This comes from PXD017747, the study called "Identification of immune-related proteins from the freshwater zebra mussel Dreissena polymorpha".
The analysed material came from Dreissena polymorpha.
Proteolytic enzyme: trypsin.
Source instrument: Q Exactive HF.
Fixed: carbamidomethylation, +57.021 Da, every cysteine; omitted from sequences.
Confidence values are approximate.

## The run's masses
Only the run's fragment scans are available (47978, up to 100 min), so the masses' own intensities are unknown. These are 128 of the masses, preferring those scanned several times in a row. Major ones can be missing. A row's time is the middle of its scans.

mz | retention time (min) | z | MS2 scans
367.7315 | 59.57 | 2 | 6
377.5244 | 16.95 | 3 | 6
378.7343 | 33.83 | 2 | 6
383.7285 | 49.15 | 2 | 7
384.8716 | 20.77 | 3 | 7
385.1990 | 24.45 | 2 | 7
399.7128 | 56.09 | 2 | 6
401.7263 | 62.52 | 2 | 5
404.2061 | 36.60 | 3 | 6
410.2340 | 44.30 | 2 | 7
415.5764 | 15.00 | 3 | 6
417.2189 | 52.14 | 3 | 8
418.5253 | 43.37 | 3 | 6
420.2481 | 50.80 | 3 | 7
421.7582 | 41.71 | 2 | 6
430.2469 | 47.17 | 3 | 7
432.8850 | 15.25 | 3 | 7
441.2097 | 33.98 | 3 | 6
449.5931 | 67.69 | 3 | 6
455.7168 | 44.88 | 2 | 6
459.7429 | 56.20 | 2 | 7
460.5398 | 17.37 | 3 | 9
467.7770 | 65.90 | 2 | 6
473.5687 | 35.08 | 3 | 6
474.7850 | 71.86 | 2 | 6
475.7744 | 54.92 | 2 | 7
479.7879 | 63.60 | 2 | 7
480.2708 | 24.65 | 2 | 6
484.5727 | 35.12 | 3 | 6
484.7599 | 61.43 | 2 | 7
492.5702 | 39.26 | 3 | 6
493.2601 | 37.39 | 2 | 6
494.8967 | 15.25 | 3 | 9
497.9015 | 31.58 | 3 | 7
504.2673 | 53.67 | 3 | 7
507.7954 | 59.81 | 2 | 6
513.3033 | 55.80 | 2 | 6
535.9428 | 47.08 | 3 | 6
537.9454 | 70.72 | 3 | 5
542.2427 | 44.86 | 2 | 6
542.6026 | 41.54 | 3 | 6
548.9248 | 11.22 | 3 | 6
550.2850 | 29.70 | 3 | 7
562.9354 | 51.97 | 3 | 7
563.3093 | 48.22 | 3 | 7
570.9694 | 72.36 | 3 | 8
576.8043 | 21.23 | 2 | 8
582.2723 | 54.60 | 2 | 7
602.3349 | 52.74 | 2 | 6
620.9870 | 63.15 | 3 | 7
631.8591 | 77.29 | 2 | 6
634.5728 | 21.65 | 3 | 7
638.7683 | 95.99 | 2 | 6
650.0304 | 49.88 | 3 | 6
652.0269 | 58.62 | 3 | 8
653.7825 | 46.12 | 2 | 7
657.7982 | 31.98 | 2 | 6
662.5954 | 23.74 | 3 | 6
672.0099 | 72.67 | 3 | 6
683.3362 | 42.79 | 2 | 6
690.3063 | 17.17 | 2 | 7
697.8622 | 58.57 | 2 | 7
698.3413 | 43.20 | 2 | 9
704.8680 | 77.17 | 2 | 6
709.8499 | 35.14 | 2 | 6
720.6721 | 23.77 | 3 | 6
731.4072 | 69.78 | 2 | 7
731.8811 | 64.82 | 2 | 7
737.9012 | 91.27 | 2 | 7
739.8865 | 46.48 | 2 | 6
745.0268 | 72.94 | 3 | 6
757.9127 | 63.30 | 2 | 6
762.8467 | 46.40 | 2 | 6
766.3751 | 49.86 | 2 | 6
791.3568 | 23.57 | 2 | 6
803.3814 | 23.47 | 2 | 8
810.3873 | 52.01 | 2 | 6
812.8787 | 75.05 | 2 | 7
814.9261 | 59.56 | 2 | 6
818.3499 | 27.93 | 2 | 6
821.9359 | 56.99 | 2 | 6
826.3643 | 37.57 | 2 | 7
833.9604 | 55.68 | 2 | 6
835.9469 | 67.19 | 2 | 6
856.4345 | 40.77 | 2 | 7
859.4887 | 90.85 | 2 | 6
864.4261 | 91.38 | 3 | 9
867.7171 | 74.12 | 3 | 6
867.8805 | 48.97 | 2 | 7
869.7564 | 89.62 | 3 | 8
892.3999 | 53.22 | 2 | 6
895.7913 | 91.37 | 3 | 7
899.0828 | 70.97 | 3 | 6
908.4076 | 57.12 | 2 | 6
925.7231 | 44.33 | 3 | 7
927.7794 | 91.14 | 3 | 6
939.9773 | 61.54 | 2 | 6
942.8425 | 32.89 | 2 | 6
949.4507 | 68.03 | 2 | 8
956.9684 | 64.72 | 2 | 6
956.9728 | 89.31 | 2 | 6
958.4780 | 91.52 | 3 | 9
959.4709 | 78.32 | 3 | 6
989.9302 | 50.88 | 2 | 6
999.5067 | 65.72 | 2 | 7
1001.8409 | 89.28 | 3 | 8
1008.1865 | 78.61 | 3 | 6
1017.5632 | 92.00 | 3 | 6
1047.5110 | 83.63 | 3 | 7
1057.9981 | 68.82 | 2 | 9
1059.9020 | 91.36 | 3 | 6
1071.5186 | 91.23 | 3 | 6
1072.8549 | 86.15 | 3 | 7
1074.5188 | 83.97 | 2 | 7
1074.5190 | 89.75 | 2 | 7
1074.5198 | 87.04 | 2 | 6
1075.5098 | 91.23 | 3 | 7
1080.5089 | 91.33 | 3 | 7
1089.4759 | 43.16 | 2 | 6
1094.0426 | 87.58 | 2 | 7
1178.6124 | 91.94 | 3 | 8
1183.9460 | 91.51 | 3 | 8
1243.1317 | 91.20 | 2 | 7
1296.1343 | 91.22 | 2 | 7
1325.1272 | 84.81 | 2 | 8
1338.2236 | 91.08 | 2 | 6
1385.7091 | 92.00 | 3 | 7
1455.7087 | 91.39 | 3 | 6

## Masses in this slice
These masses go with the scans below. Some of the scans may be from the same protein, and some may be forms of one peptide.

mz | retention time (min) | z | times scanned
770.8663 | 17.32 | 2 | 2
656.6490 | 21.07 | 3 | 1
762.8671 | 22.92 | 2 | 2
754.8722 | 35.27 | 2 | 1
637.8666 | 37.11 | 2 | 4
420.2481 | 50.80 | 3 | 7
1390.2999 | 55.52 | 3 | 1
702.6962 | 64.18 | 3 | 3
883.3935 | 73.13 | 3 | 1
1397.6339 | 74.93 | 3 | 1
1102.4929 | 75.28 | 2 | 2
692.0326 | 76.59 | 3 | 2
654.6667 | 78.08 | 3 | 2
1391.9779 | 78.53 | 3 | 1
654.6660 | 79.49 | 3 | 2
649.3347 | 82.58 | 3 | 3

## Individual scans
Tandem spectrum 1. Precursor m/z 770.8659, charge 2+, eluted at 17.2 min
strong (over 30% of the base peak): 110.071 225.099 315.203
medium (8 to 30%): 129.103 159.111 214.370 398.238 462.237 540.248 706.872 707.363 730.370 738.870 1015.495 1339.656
Best hit: HSSVEAM(+15.99)HAIM(+15.99)PAK
Certainty: 90%
Alternatives: n/a
Assigned peaks:
315.203 y3
462.237 y4
225.099 b2
540.248 b5
129.103 y1-H2O
398.238 y4-CH4SO
1015.495 b10-CH4SO
738.870 parent-CH4SO(2+)
110.071 imm H

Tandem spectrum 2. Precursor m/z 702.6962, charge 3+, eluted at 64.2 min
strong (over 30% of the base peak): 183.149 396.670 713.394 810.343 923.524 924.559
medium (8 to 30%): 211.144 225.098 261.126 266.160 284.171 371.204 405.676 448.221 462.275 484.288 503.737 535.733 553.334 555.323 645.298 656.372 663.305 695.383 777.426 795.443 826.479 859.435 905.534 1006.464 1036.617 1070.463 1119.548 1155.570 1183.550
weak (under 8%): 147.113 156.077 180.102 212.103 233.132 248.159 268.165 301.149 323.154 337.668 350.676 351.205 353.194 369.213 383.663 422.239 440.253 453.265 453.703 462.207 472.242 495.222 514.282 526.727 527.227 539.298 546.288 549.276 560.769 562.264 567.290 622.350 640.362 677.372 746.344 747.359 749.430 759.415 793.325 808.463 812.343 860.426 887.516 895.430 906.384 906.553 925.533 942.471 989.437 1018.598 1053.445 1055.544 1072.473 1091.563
Best hit: KGDFNTM(+15.99)LM(+15.99)LPLGTALSHK
Certainty: 99%
Alternatives: n/a
Assigned peaks:
147.113 y1
284.171 y2
371.204 y3
484.288 y4
555.323 y5
656.372 y6
713.394 y7
826.479 y8
923.524 y9
462.275 y9(2+)
1036.617 y10
301.149 b3
448.221 b4
562.264 b5
663.305 b6
810.343 b7
405.676 b7(2+)
1070.463 b9
535.733 b9(2+)
1183.550 b10
266.160 y2-H2O
353.194 y3-H2O
695.383 y7-H2O
808.463 y8-H2O
453.265 y9-H2O(2+)
1018.598 y10-H2O
640.362 y12-NH3(2+)
645.298 b6-H2O
323.154 b6-H2O(2+)
746.344 b7-CH4SO
793.325 b7-NH3
396.670 b7-H2O(2+)
453.703 b8-NH3(2+)
1006.464 b9-CH4SO
1053.445 b9-NH3
526.727 b9-H2O(2+)
527.227 b9-NH3(2+)
1119.548 b10-CH4SO
859.435 b16-H2O(2+)
183.149 int LP-CO
211.144 int LP
225.098 int SH
233.132 int M(+15.99)L-CO
261.126 int M(+15.99)L
268.165 int PLG
369.213 int PLGT
440.253 int PLGTA
553.334 int PLGTAL

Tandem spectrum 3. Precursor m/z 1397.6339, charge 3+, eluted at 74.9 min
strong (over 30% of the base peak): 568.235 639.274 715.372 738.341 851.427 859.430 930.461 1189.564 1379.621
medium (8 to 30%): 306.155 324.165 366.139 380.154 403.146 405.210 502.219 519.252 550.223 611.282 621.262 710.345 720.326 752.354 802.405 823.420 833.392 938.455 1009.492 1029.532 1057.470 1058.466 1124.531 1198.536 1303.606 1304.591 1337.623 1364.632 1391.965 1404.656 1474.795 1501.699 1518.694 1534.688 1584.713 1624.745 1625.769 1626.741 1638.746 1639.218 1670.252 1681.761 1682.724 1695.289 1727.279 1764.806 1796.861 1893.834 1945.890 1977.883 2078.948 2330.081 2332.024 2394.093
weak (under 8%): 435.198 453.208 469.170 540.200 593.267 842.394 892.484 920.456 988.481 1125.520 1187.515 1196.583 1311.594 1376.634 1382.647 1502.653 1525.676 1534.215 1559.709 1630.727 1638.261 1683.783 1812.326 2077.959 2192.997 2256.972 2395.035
Best hit: VHSEDAVISADSSTGQVIHDALEM(+15.99)YNTNCVAGSPVNTER via the M+1 peak
Certainty: 15%
Alternatives: VHSEDAVISADSSTGQVIHDALEM(+15.99)YN(+0.98)TNCVAGSPVNTER (10%); none of these (75%)
The extra dalton could be deamidation or an isotope peak.
Assigned peaks (first sequence):
405.210 y3
519.252 y4
715.372 y6
802.405 y7
859.430 y8
930.461 y9
1029.532 y10
1189.564 y11
1303.606 y12
1404.656 y13
1518.694 y14
1681.761 y15
2256.972 y20
1626.741 y30(2+)
1670.252 y31(2+)
324.165 b3
453.208 b4
568.235 b5
639.274 b6
738.341 b7
851.427 b8
938.455 b9
1009.492 b10
1124.531 b11
1584.713 b16
1683.783 b17
842.394 b17(2+)
1796.861 b18
1630.727 b30(2+)
502.219 y4-NH3
1764.806 y16-CH4SO
1893.834 y17-CH4SO
2077.959 y19-CH4SO
2192.997 y20-CH4SO
306.155 b3-H2O
435.198 b4-H2O
550.223 b5-H2O
621.262 b6-H2O
720.326 b7-H2O
920.456 b9-H2O
833.392 b17-H2O(2+)
611.282 a6
710.345 a7
403.146 int SEDA
469.170 int HSED
2078.948 y19-CH4SO isotope

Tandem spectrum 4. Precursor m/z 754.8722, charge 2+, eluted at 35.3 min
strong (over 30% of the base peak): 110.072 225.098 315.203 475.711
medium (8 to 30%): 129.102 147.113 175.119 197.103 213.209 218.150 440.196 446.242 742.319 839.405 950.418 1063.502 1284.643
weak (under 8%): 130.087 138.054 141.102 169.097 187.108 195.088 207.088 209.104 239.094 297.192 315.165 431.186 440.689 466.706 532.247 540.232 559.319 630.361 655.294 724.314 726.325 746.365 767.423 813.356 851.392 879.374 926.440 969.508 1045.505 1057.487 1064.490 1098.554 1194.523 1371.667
Best hit: HSSVEAMHAIMPAK
Certainty: 99%
Alternatives: n/a
Assigned peaks:
147.113 y1
218.150 y2
315.203 y3
446.242 y4
559.319 y5
630.361 y6
767.423 y7
969.508 y9
1098.554 y10
1284.643 y12
1371.667 y13
225.098 b2
540.232 b5
742.319 b7
879.374 b8
440.196 b8(2+)
950.418 b9
475.711 b9(2+)
1063.502 b10
532.247 b10(2+)
1194.523 b11
129.102 y1-H2O
130.087 y1-NH3
297.192 y3-H2O
207.088 b2-H2O
724.314 b7-H2O
431.186 b8-H2O(2+)
466.706 b9-H2O(2+)
1045.505 b10-H2O
197.103 a2
746.365 parent-NH3(2+)
141.102 int PA-CO
169.097 int PA
187.108 int SV
209.104 int HA
110.072 imm H

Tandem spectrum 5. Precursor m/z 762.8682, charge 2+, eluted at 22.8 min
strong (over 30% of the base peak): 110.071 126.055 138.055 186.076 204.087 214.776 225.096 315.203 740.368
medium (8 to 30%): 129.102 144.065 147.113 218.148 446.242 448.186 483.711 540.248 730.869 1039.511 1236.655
Compared with scan 1, this peptide measures about 16.00 Da lighter. Recurring here: scan 1's b2, b5 and y3. Moved by the same mass: scan 1's y4 to 446.242.
Best hit: HSSVEAM(+15.99)HAIMPAK
Certainty: 99%
Alternatives: n/a
Assigned peaks:
147.113 y1
218.148 y2
315.203 y3
446.242 y4
225.096 b2
540.248 b5
448.186 b8(2+)
483.711 b9(2+)
129.102 y1-H2O
730.869 parent-CH4SO(2+)
110.071 imm H

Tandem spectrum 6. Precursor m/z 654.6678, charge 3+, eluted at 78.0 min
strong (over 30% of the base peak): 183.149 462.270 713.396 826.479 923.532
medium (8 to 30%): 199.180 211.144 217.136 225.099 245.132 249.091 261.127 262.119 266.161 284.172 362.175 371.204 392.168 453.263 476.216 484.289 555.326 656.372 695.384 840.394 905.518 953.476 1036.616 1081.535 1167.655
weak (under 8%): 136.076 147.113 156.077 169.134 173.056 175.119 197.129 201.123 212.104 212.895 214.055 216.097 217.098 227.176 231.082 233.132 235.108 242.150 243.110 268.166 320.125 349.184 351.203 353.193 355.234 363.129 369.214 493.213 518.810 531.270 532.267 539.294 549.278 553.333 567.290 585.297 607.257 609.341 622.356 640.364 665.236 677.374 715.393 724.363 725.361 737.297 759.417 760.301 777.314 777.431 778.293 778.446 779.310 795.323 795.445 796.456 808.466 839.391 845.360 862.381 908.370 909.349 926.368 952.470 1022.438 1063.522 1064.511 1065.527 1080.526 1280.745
Relative to scan 2, this peptide measures about 144.09 Da lighter. Recurring here: that scan's y4, y5, y6, y7, y8, y9, y9(2+) and y10. Shifted by that mass: that scan's b9 to 926.368 (b8 here).
Best hit: GDFNTM(+15.99)LMLPLGTALSHK
Certainty: 99%
Alternatives: n/a
Assigned peaks:
147.113 y1
284.172 y2
371.204 y3
484.289 y4
555.326 y5
656.372 y6
713.396 y7
826.479 y8
923.532 y9
462.270 y9(2+)
1036.616 y10
518.810 y10(2+)
1167.655 y11
1280.745 y12
173.056 b2
320.125 b3
926.368 b8
266.161 y2-H2O
353.193 y3-H2O
695.384 y7-H2O
808.466 y8-H2O
905.518 y9-H2O
453.263 y9-H2O(2+)
862.381 b8-CH4SO
908.370 b8-H2O
909.349 b8-NH3
1022.438 b9-NH3
183.149 int LP-CO
201.123 int LS
211.144 int LP
216.097 int NT
217.136 int LM-CO
225.099 int SH
231.082 int TM(+15.99)-H2O
233.132 int M(+15.99)L-CO
245.132 int LM
249.091 int TM(+15.99)
261.127 int M(+15.99)L
262.119 int FN
268.166 int PLG
362.175 int TM(+15.99)L
369.214 int PLGT
392.168 int M(+15.99)LM
476.216 int NTM(+15.99)L
493.213 int TM(+15.99)LM
553.333 int PLGTAL

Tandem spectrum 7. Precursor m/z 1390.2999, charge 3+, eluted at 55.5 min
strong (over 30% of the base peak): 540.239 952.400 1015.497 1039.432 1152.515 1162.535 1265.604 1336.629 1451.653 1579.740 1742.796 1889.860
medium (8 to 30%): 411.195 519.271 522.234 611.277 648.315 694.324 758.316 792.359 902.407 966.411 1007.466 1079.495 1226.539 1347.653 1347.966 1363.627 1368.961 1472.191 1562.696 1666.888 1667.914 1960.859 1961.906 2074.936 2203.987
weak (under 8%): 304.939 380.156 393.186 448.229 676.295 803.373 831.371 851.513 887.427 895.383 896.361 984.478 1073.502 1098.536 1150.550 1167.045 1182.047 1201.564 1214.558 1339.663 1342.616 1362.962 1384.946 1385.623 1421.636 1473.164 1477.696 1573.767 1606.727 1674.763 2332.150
Best hit: HSSVEAM(+15.99)HAIM(+15.99)PAKDAEKENAFYQDALLSCGSEACLR
Certainty: 99%
Alternatives: n/a
Assigned peaks:
448.229 y3
519.271 y4
648.315 y5
792.359 y7
952.400 y8
1039.432 y9
1152.515 y10
1265.604 y11
1336.629 y12
1451.653 y13
1579.740 y14
1742.796 y15
1889.860 y16
1960.859 y17
2074.936 y18
2203.987 y19
1472.191 y26(2+)
411.195 b4
540.239 b5
611.277 b6
758.316 b7
895.383 b8
966.411 b9
1079.495 b10
1226.539 b11
1562.696 y14-NH3
393.186 b4-H2O
522.234 b5-H2O
831.371 b8-CH4SO
902.407 b9-CH4SO
1015.497 b10-CH4SO
1162.535 b11-CH4SO
1368.961 parent-CH4SO(3+)

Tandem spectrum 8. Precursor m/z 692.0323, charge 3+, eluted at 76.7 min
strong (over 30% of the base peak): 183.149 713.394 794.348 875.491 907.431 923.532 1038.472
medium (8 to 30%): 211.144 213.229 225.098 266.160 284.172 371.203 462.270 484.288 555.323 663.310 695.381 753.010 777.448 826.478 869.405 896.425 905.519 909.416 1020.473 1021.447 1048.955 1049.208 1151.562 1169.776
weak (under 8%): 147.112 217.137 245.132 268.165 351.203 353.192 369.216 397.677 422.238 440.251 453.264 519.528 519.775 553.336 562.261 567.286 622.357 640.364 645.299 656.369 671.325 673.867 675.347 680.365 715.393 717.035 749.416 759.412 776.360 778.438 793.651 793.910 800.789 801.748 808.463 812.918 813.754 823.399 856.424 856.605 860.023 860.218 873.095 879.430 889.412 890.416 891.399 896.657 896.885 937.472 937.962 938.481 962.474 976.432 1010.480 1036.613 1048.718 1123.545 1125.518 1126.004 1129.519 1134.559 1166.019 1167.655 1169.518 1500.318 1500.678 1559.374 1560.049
Compared with scan 2, the neutral mass is about 31.99 Da lighter. Shared peaks include that scan's y4, y5, y6, y7, y8, y9, y9(2+) and y10. Shifted by that mass: scan 2's b9 to 1038.472, b10 to 1151.562.
Best hit: KGDFNTMLMLPLGTALSHK
Certainty: 99%
Alternatives: n/a
Assigned peaks:
147.112 y1
284.172 y2
371.203 y3
484.288 y4
555.323 y5
656.369 y6
713.394 y7
826.478 y8
923.532 y9
462.270 y9(2+)
1036.613 y10
1167.655 y11
562.261 b5
663.310 b6
794.348 b7
397.677 b7(2+)
907.431 b8
1038.472 b9
1151.562 b10
266.160 y2-H2O
353.192 y3-H2O
695.381 y7-H2O
808.463 y8-H2O
905.519 y9-H2O
453.264 y9-H2O(2+)
645.299 b6-H2O
889.412 b8-H2O
890.416 b8-NH3
1020.473 b9-H2O
1021.447 b9-NH3
1010.480 a9
183.149 int LP-CO
211.144 int LP
217.137 int ML-CO
225.098 int SH
245.132 int ML
268.165 int PLG
369.216 int PLGT
440.251 int PLGTA
553.336 int PLGTAL

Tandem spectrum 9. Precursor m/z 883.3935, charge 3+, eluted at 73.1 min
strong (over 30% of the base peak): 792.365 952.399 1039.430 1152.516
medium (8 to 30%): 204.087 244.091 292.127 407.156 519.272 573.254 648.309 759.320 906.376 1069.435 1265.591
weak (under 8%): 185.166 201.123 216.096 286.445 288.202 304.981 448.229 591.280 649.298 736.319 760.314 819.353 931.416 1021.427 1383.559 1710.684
Relative to scan 7, this peptide measures about 1520.72 Da lighter. Shared peaks include scan 7's y3, y4, y5, y7, y8, y9, y10 and y11.
Best hit: DAEKEN(+0.98)AFYQDALLSCGSEACLR
Certainty: 95%
Alternatives: n/a
Assigned peaks:
288.202 y2
448.229 y3
519.272 y4
648.309 y5
792.365 y7
952.399 y8
1039.430 y9
1152.516 y10
1265.591 y11
573.254 b5
759.320 b7
906.376 b8
1069.435 b9
1383.559 b12
1021.427 y9-H2O
201.123 int LS
216.096 int QD-CO
244.091 int QD
292.127 int YQ
407.156 int YQD

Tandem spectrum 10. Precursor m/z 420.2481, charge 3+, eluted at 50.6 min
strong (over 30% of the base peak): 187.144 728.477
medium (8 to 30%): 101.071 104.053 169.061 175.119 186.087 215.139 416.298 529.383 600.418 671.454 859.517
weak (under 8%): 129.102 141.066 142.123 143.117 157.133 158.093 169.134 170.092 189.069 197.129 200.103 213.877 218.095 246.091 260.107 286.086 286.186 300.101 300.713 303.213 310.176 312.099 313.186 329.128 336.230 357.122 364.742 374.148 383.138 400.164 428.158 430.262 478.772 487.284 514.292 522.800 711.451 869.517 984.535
Best hit: TIANMGAALIKR
Certainty: 99%
Alternatives: n/a
Assigned peaks:
175.119 y1
303.213 y2
416.298 y3
529.383 y4
600.418 y5
300.713 y5(2+)
671.454 y6
336.230 y6(2+)
728.477 y7
364.742 y7(2+)
859.517 y8
430.262 y8(2+)
487.284 y9(2+)
522.800 y10(2+)
215.139 b2
158.093 y1-NH3
286.186 y2-NH3
711.451 y7-NH3
478.772 y9-NH3(2+)
514.292 y10-NH3(2+)
197.129 b2-H2O
187.144 a2
186.087 int AN
189.069 int MG
200.103 int GAA
218.095 int NM-CO
246.091 int NM
260.107 int MGA
313.186 int GAAL
374.148 int ANMG
104.053 imm M

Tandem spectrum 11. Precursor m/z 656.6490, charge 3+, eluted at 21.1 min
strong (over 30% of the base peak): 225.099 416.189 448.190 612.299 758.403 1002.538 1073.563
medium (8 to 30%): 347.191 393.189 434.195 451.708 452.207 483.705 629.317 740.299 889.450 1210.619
Relative to scan 5, this peptide measures about 443.20 Da heavier. The peaks in common include scan 5's b2, b8(2+) and b9(2+). Shifted by that mass: scan 5's y3 to 758.403 (y7 here), y4 to 889.450 (y8 here).
Best hit: HSSVEAM(+15.99)HAIMPAKDAEK
Certainty: 90%
Alternatives: n/a
Assigned peaks:
347.191 y3
758.403 y7
889.450 y8
1002.538 y9
1073.563 y10
1210.619 y11
225.099 b2
448.190 b8(2+)
483.705 b9(2+)
393.189 b4-H2O
740.299 b7-H2O
612.299 int PAKDAE

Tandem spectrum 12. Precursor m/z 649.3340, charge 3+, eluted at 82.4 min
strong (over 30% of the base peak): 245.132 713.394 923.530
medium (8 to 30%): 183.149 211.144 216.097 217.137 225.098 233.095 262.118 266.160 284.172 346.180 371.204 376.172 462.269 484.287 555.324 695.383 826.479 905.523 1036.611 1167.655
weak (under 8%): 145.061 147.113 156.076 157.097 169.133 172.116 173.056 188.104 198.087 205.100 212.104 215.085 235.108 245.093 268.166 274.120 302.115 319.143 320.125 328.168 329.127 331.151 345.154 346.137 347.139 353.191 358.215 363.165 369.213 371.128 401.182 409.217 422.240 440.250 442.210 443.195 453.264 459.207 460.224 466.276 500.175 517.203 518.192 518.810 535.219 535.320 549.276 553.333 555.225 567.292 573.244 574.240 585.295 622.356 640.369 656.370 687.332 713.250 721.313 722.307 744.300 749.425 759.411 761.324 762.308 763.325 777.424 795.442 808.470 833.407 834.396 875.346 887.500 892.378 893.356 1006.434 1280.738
Compared with scan 6, this peptide measures about 16.00 Da lighter. The peaks in common include scan 6's y7, y8, y9, y9(2+), y10, y10(2+), y11 and y12.
Best hit: GDFNTMLMLPLGTALSHK
Certainty: 99%
Alternatives: n/a
Assigned peaks:
147.113 y1
284.172 y2
371.204 y3
484.287 y4
555.324 y5
656.370 y6
713.394 y7
826.479 y8
923.530 y9
462.269 y9(2+)
1036.611 y10
518.810 y10(2+)
1167.655 y11
1280.738 y12
173.056 b2
320.125 b3
535.219 b5
266.160 y2-H2O
353.191 y3-H2O
466.276 y4-H2O
695.383 y7-H2O
808.470 y8-H2O
905.523 y9-H2O
453.264 y9-H2O(2+)
302.115 b3-H2O
517.203 b5-H2O
518.192 b5-NH3
761.324 b7-H2O
762.308 b7-NH3
893.356 b8-NH3
1006.434 b9-NH3
145.061 a2
183.149 int LP-CO
188.104 int NT-CO
198.087 int NT-H2O
205.100 int TM-CO
211.144 int LP
215.085 int TM-H2O
216.097 int NT
217.137 int ML-CO
225.098 int SH
233.095 int TM
245.132 int ML
262.118 int FN
268.166 int PLG
328.168 int TML-H2O
329.127 int NTM-H2O
345.154 int FNT-H2O
346.180 int TML
347.139 int NTM
358.215 int LML
363.165 int FNT
369.213 int PLGT
376.172 int MLM
409.217 int ALSH
440.250 int PLGTA
460.224 int NTML
553.333 int PLGTAL

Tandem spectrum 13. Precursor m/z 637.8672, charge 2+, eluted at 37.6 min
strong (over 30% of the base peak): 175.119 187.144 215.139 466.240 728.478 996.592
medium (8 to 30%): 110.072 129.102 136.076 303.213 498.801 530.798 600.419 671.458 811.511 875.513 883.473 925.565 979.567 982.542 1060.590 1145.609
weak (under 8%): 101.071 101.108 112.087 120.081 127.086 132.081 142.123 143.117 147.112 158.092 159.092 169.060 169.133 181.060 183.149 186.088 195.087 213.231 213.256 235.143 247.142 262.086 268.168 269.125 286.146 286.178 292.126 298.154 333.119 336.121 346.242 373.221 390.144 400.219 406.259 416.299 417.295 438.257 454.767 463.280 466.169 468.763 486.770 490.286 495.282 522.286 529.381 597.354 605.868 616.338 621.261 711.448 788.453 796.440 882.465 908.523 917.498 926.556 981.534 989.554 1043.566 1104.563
Compared with scan 10, the neutral mass is about 16.00 Da heavier. The peaks in common include scan 10's b2, y1, y2, y3, y4, y5, y6 and y7. Shifted by that mass, divided by the ion's charge: scan 10's y8 to 875.513, y8(2+) to 438.257, y9(2+) to 495.282, y10(2+) to 530.798.
Best hit: TIANM(+15.99)GAALIKR
Certainty: 99%
Alternatives: n/a
Assigned peaks:
175.119 y1
303.213 y2
416.299 y3
529.381 y4
600.419 y5
671.458 y6
728.478 y7
875.513 y8
438.257 y8(2+)
989.554 y9
495.282 y9(2+)
1060.590 y10
530.798 y10(2+)
215.139 b2
286.178 b3
400.219 b4
158.092 y1-NH3
711.448 y7-NH3
811.511 y8-CH4SO
406.259 y8-CH4SO(2+)
463.280 y9-CH4SO(2+)
486.770 y9-NH3(2+)
996.592 y10-CH4SO
1043.566 y10-NH3
498.801 y10-CH4SO(2+)
522.286 y10-NH3(2+)
268.168 b3-H2O
908.523 b10-CH4SO
187.144 a2
605.868 parent-CH4SO(2+)
186.088 int AN
262.086 int NM(+15.99)
390.144 int ANM(+15.99)G
101.108 imm K
112.087 imm R-NH3

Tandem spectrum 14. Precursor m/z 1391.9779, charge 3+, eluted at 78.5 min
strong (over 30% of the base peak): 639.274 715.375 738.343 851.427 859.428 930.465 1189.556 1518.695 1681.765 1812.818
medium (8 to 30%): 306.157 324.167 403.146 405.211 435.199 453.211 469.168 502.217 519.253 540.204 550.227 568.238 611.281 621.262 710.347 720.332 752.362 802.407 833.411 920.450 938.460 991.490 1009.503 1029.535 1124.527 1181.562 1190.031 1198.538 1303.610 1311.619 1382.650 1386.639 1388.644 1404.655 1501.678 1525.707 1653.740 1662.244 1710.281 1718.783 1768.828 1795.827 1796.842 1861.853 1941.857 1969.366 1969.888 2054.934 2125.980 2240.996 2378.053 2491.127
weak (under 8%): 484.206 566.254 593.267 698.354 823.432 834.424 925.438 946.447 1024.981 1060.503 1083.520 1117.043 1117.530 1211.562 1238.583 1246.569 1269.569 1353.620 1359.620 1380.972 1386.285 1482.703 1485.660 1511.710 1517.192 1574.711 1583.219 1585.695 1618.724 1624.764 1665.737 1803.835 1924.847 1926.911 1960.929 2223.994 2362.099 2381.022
Best hit: VHSEDAVISADSSTGQVIHDALEMYNTNCVAGSPVNTER
Certainty: 98%
Alternatives: n/a
Assigned peaks:
405.211 y3
519.253 y4
715.375 y6
802.407 y7
859.428 y8
930.465 y9
1029.535 y10
1189.556 y11
1303.610 y12
1404.655 y13
1518.695 y14
1681.765 y15
1812.818 y16
1941.857 y17
2054.934 y18
2125.980 y19
2240.996 y20
2378.053 y21
2491.127 y22
1525.707 y28(2+)
1583.219 y29(2+)
1618.724 y30(2+)
1662.244 y31(2+)
1718.783 y32(2+)
1803.835 y34(2+)
324.167 b3
453.211 b4
568.238 b5
639.274 b6
738.343 b7
851.427 b8
938.460 b9
1009.503 b10
1124.527 b11
1211.562 b12
1024.981 b20(2+)
1060.503 b21(2+)
1117.043 b22(2+)
2362.099 b23
1181.562 b23(2+)
698.354 y6-NH3
1386.639 y13-H2O
1501.678 y14-NH3
1517.192 y28-NH3(2+)
1574.711 y29-NH3(2+)
1653.740 y31-NH3(2+)
1710.281 y32-NH3(2+)
306.157 b3-H2O
435.199 b4-H2O
550.227 b5-H2O
621.262 b6-H2O
720.332 b7-H2O
833.411 b8-H2O
920.450 b9-H2O
991.490 b10-H2O
1238.583 b24-NH3(2+)
611.281 a6
710.347 a7
823.432 a8
403.146 int SEDA
469.168 int HSED

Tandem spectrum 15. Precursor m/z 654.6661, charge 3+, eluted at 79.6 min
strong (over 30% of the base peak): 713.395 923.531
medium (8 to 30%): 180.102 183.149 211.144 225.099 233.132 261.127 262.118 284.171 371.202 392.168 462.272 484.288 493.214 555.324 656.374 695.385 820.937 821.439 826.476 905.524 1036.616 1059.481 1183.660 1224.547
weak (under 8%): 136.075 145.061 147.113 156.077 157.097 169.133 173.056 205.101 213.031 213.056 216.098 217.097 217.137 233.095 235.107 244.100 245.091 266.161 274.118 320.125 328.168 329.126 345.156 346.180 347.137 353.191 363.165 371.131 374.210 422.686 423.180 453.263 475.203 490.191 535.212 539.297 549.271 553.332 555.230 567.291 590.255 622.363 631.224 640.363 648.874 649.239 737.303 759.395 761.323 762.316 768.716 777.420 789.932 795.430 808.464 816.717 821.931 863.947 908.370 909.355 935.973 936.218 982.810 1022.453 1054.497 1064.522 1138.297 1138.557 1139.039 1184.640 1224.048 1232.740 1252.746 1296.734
Same precursor as scan 6, but 2 min later. A modification may sit on another residue here, which would move the fragments between the two sites. Shared peaks include scan 6's y4, y5, y6, y7, y8, y9, y9(2+) and y10.
Best hit: GDFNTMLM(+15.99)LPLGTALSHK
Certainty: 99%
Alternatives: n/a
Assigned peaks:
147.113 y1
284.171 y2
371.202 y3
484.288 y4
555.324 y5
656.374 y6
713.395 y7
826.476 y8
923.531 y9
462.272 y9(2+)
1036.616 y10
1183.660 y11
1296.734 y12
648.874 y12(2+)
821.931 y15(2+)
173.056 b2
320.125 b3
535.212 b5
266.161 y2-H2O
353.191 y3-H2O
695.385 y7-H2O
808.464 y8-H2O
905.524 y9-H2O
453.263 y9-H2O(2+)
1232.740 y12-CH4SO
640.363 y12-NH3(2+)
789.932 y15-CH4SO(2+)
761.323 b7-H2O
762.316 b7-NH3
908.370 b8-H2O
909.355 b8-NH3
145.061 a2
183.149 int LP-CO
205.101 int TM-CO
211.144 int LP
216.098 int NT
225.099 int SH
233.095 int TM
233.132 int LM(+15.99)-CO
261.127 int LM(+15.99)
262.118 int FN
328.168 int TML-H2O
329.126 int NTM-H2O
345.156 int FNT-H2O
346.180 int TML
347.137 int NTM
363.165 int FNT
374.210 int LM(+15.99)L
392.168 int MLM(+15.99)
493.214 int TMLM(+15.99)
553.332 int PLGTAL

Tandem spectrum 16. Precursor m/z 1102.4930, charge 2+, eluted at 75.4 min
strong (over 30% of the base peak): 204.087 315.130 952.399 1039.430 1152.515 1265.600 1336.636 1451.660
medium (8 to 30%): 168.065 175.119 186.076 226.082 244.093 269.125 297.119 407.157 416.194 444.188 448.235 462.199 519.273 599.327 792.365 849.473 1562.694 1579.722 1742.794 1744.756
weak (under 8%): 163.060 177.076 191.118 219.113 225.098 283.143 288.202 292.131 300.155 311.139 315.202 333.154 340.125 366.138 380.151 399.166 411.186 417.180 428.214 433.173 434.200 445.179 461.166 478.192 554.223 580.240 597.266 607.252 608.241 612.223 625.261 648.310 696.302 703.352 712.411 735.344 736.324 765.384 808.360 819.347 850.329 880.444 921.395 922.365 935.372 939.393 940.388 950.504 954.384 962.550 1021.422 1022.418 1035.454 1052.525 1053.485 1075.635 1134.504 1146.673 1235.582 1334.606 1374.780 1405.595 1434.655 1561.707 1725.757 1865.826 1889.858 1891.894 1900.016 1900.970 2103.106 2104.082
Compared with scan 9, this peptide measures about 444.19 Da lighter. Recurring here: scan 9's y3, y4, y5, y7, y8, y9, y10 and y11. Moved by the same mass: that scan's b7 to 315.130 (b3 here), b8 to 462.199 (b4 here), b9 to 625.261 (b5 here), b12 to 939.393 (b8 here).
Best hit: ENAFYQDALLSCGSEACLR
Certainty: 99%
Alternatives: n/a
Assigned peaks:
175.119 y1
288.202 y2
448.235 y3
519.273 y4
648.310 y5
735.344 y6
792.365 y7
952.399 y8
1039.430 y9
1152.515 y10
1265.600 y11
1336.636 y12
1451.660 y13
1579.722 y14
1742.794 y15
1889.858 y16
244.093 b2
315.130 b3
462.199 b4
625.261 b5
939.393 b8
935.372 y8-NH3
1021.422 y9-H2O
1134.504 y10-H2O
1561.707 y14-H2O
1562.694 y14-NH3
1725.757 y15-NH3
226.082 b2-H2O
297.119 b3-H2O
444.188 b4-H2O
607.252 b5-H2O
608.241 b5-NH3
850.329 b7-H2O
922.365 b8-NH3
1035.454 b9-NH3
434.200 a4
597.266 a5
191.118 int AF-CO
219.113 int AF
283.143 int FY-CO
292.131 int YQ
300.155 int DAL
311.139 int FY
333.154 int NAF
407.157 int YQD
428.214 int QDAL
478.192 int YQDA
554.223 int FYQD
1022.418 y9-H2O isotope

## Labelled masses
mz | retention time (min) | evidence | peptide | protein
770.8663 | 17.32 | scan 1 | HSSVEAM(+15.99)HAIM(+15.99)PAK | Vitellogenin domain-containing protein (A0A9D4BFA6)
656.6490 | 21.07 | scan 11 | HSSVEAM(+15.99)HAIMPAKDAEK | Vitellogenin domain-containing protein (A0A9D4BFA6)
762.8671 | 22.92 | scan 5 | HSSVEAM(+15.99)HAIMPAK | Vitellogenin domain-containing protein (A0A9D4BFA6)
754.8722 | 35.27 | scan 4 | HSSVEAMHAIMPAK | Vitellogenin domain-containing protein (A0A9D4BFA6)
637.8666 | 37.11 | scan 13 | TIANM(+15.99)GAALIKR | Vitellogenin domain-containing protein (A0A9D4BFA6)
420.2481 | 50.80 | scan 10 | TIANMGAALIKR | Vitellogenin domain-containing protein (A0A9D4BFA6)
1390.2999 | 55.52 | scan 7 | HSSVEAM(+15.99)HAIM(+15.99)PAKDAEKENAFYQDALLSCGSEACLR | Vitellogenin domain-containing protein (A0A9D4BFA6)
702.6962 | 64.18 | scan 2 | KGDFNTM(+15.99)LM(+15.99)LPLGTALSHK | Vitellogenin domain-containing protein (A0A9D4BFA6)
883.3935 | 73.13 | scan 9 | DAEKEN(+0.98)AFYQDALLSCGSEACLR | Vitellogenin domain-containing protein (A0A9D4BFA6)
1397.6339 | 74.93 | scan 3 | VHSEDAVISADSSTGQVIHDALEM(+15.99)YNTNCVAGSPVNTER via the M+1 peak (only a guess) | Vitellogenin domain-containing protein (A0A9D4BFA6), if the peptide is right
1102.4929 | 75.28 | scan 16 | ENAFYQDALLSCGSEACLR | Vitellogenin domain-containing protein (A0A9D4BFA6)
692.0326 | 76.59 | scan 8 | KGDFNTMLMLPLGTALSHK | Vitellogenin domain-containing protein (A0A9D4BFA6)
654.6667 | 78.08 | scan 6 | GDFNTM(+15.99)LMLPLGTALSHK | Vitellogenin domain-containing protein (A0A9D4BFA6)
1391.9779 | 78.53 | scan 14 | VHSEDAVISADSSTGQVIHDALEMYNTNCVAGSPVNTER | Vitellogenin domain-containing protein (A0A9D4BFA6)
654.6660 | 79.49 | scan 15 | GDFNTMLM(+15.99)LPLGTALSHK | Vitellogenin domain-containing protein (A0A9D4BFA6)
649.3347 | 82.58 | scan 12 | GDFNTMLMLPLGTALSHK | Vitellogenin domain-containing protein (A0A9D4BFA6)

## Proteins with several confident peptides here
- Scans 1, 2, 4, 5, 6, 7, 8, 9, 10, 11, 12, 13, 14, 15 and 16: 9 peptides of Vitellogenin domain-containing protein (DPMN_192633, A0A9D4BFA6). These scans cover residues 372-408, 452-509 and 517-528 of its 1555 residues. Scan 3 may belong here too.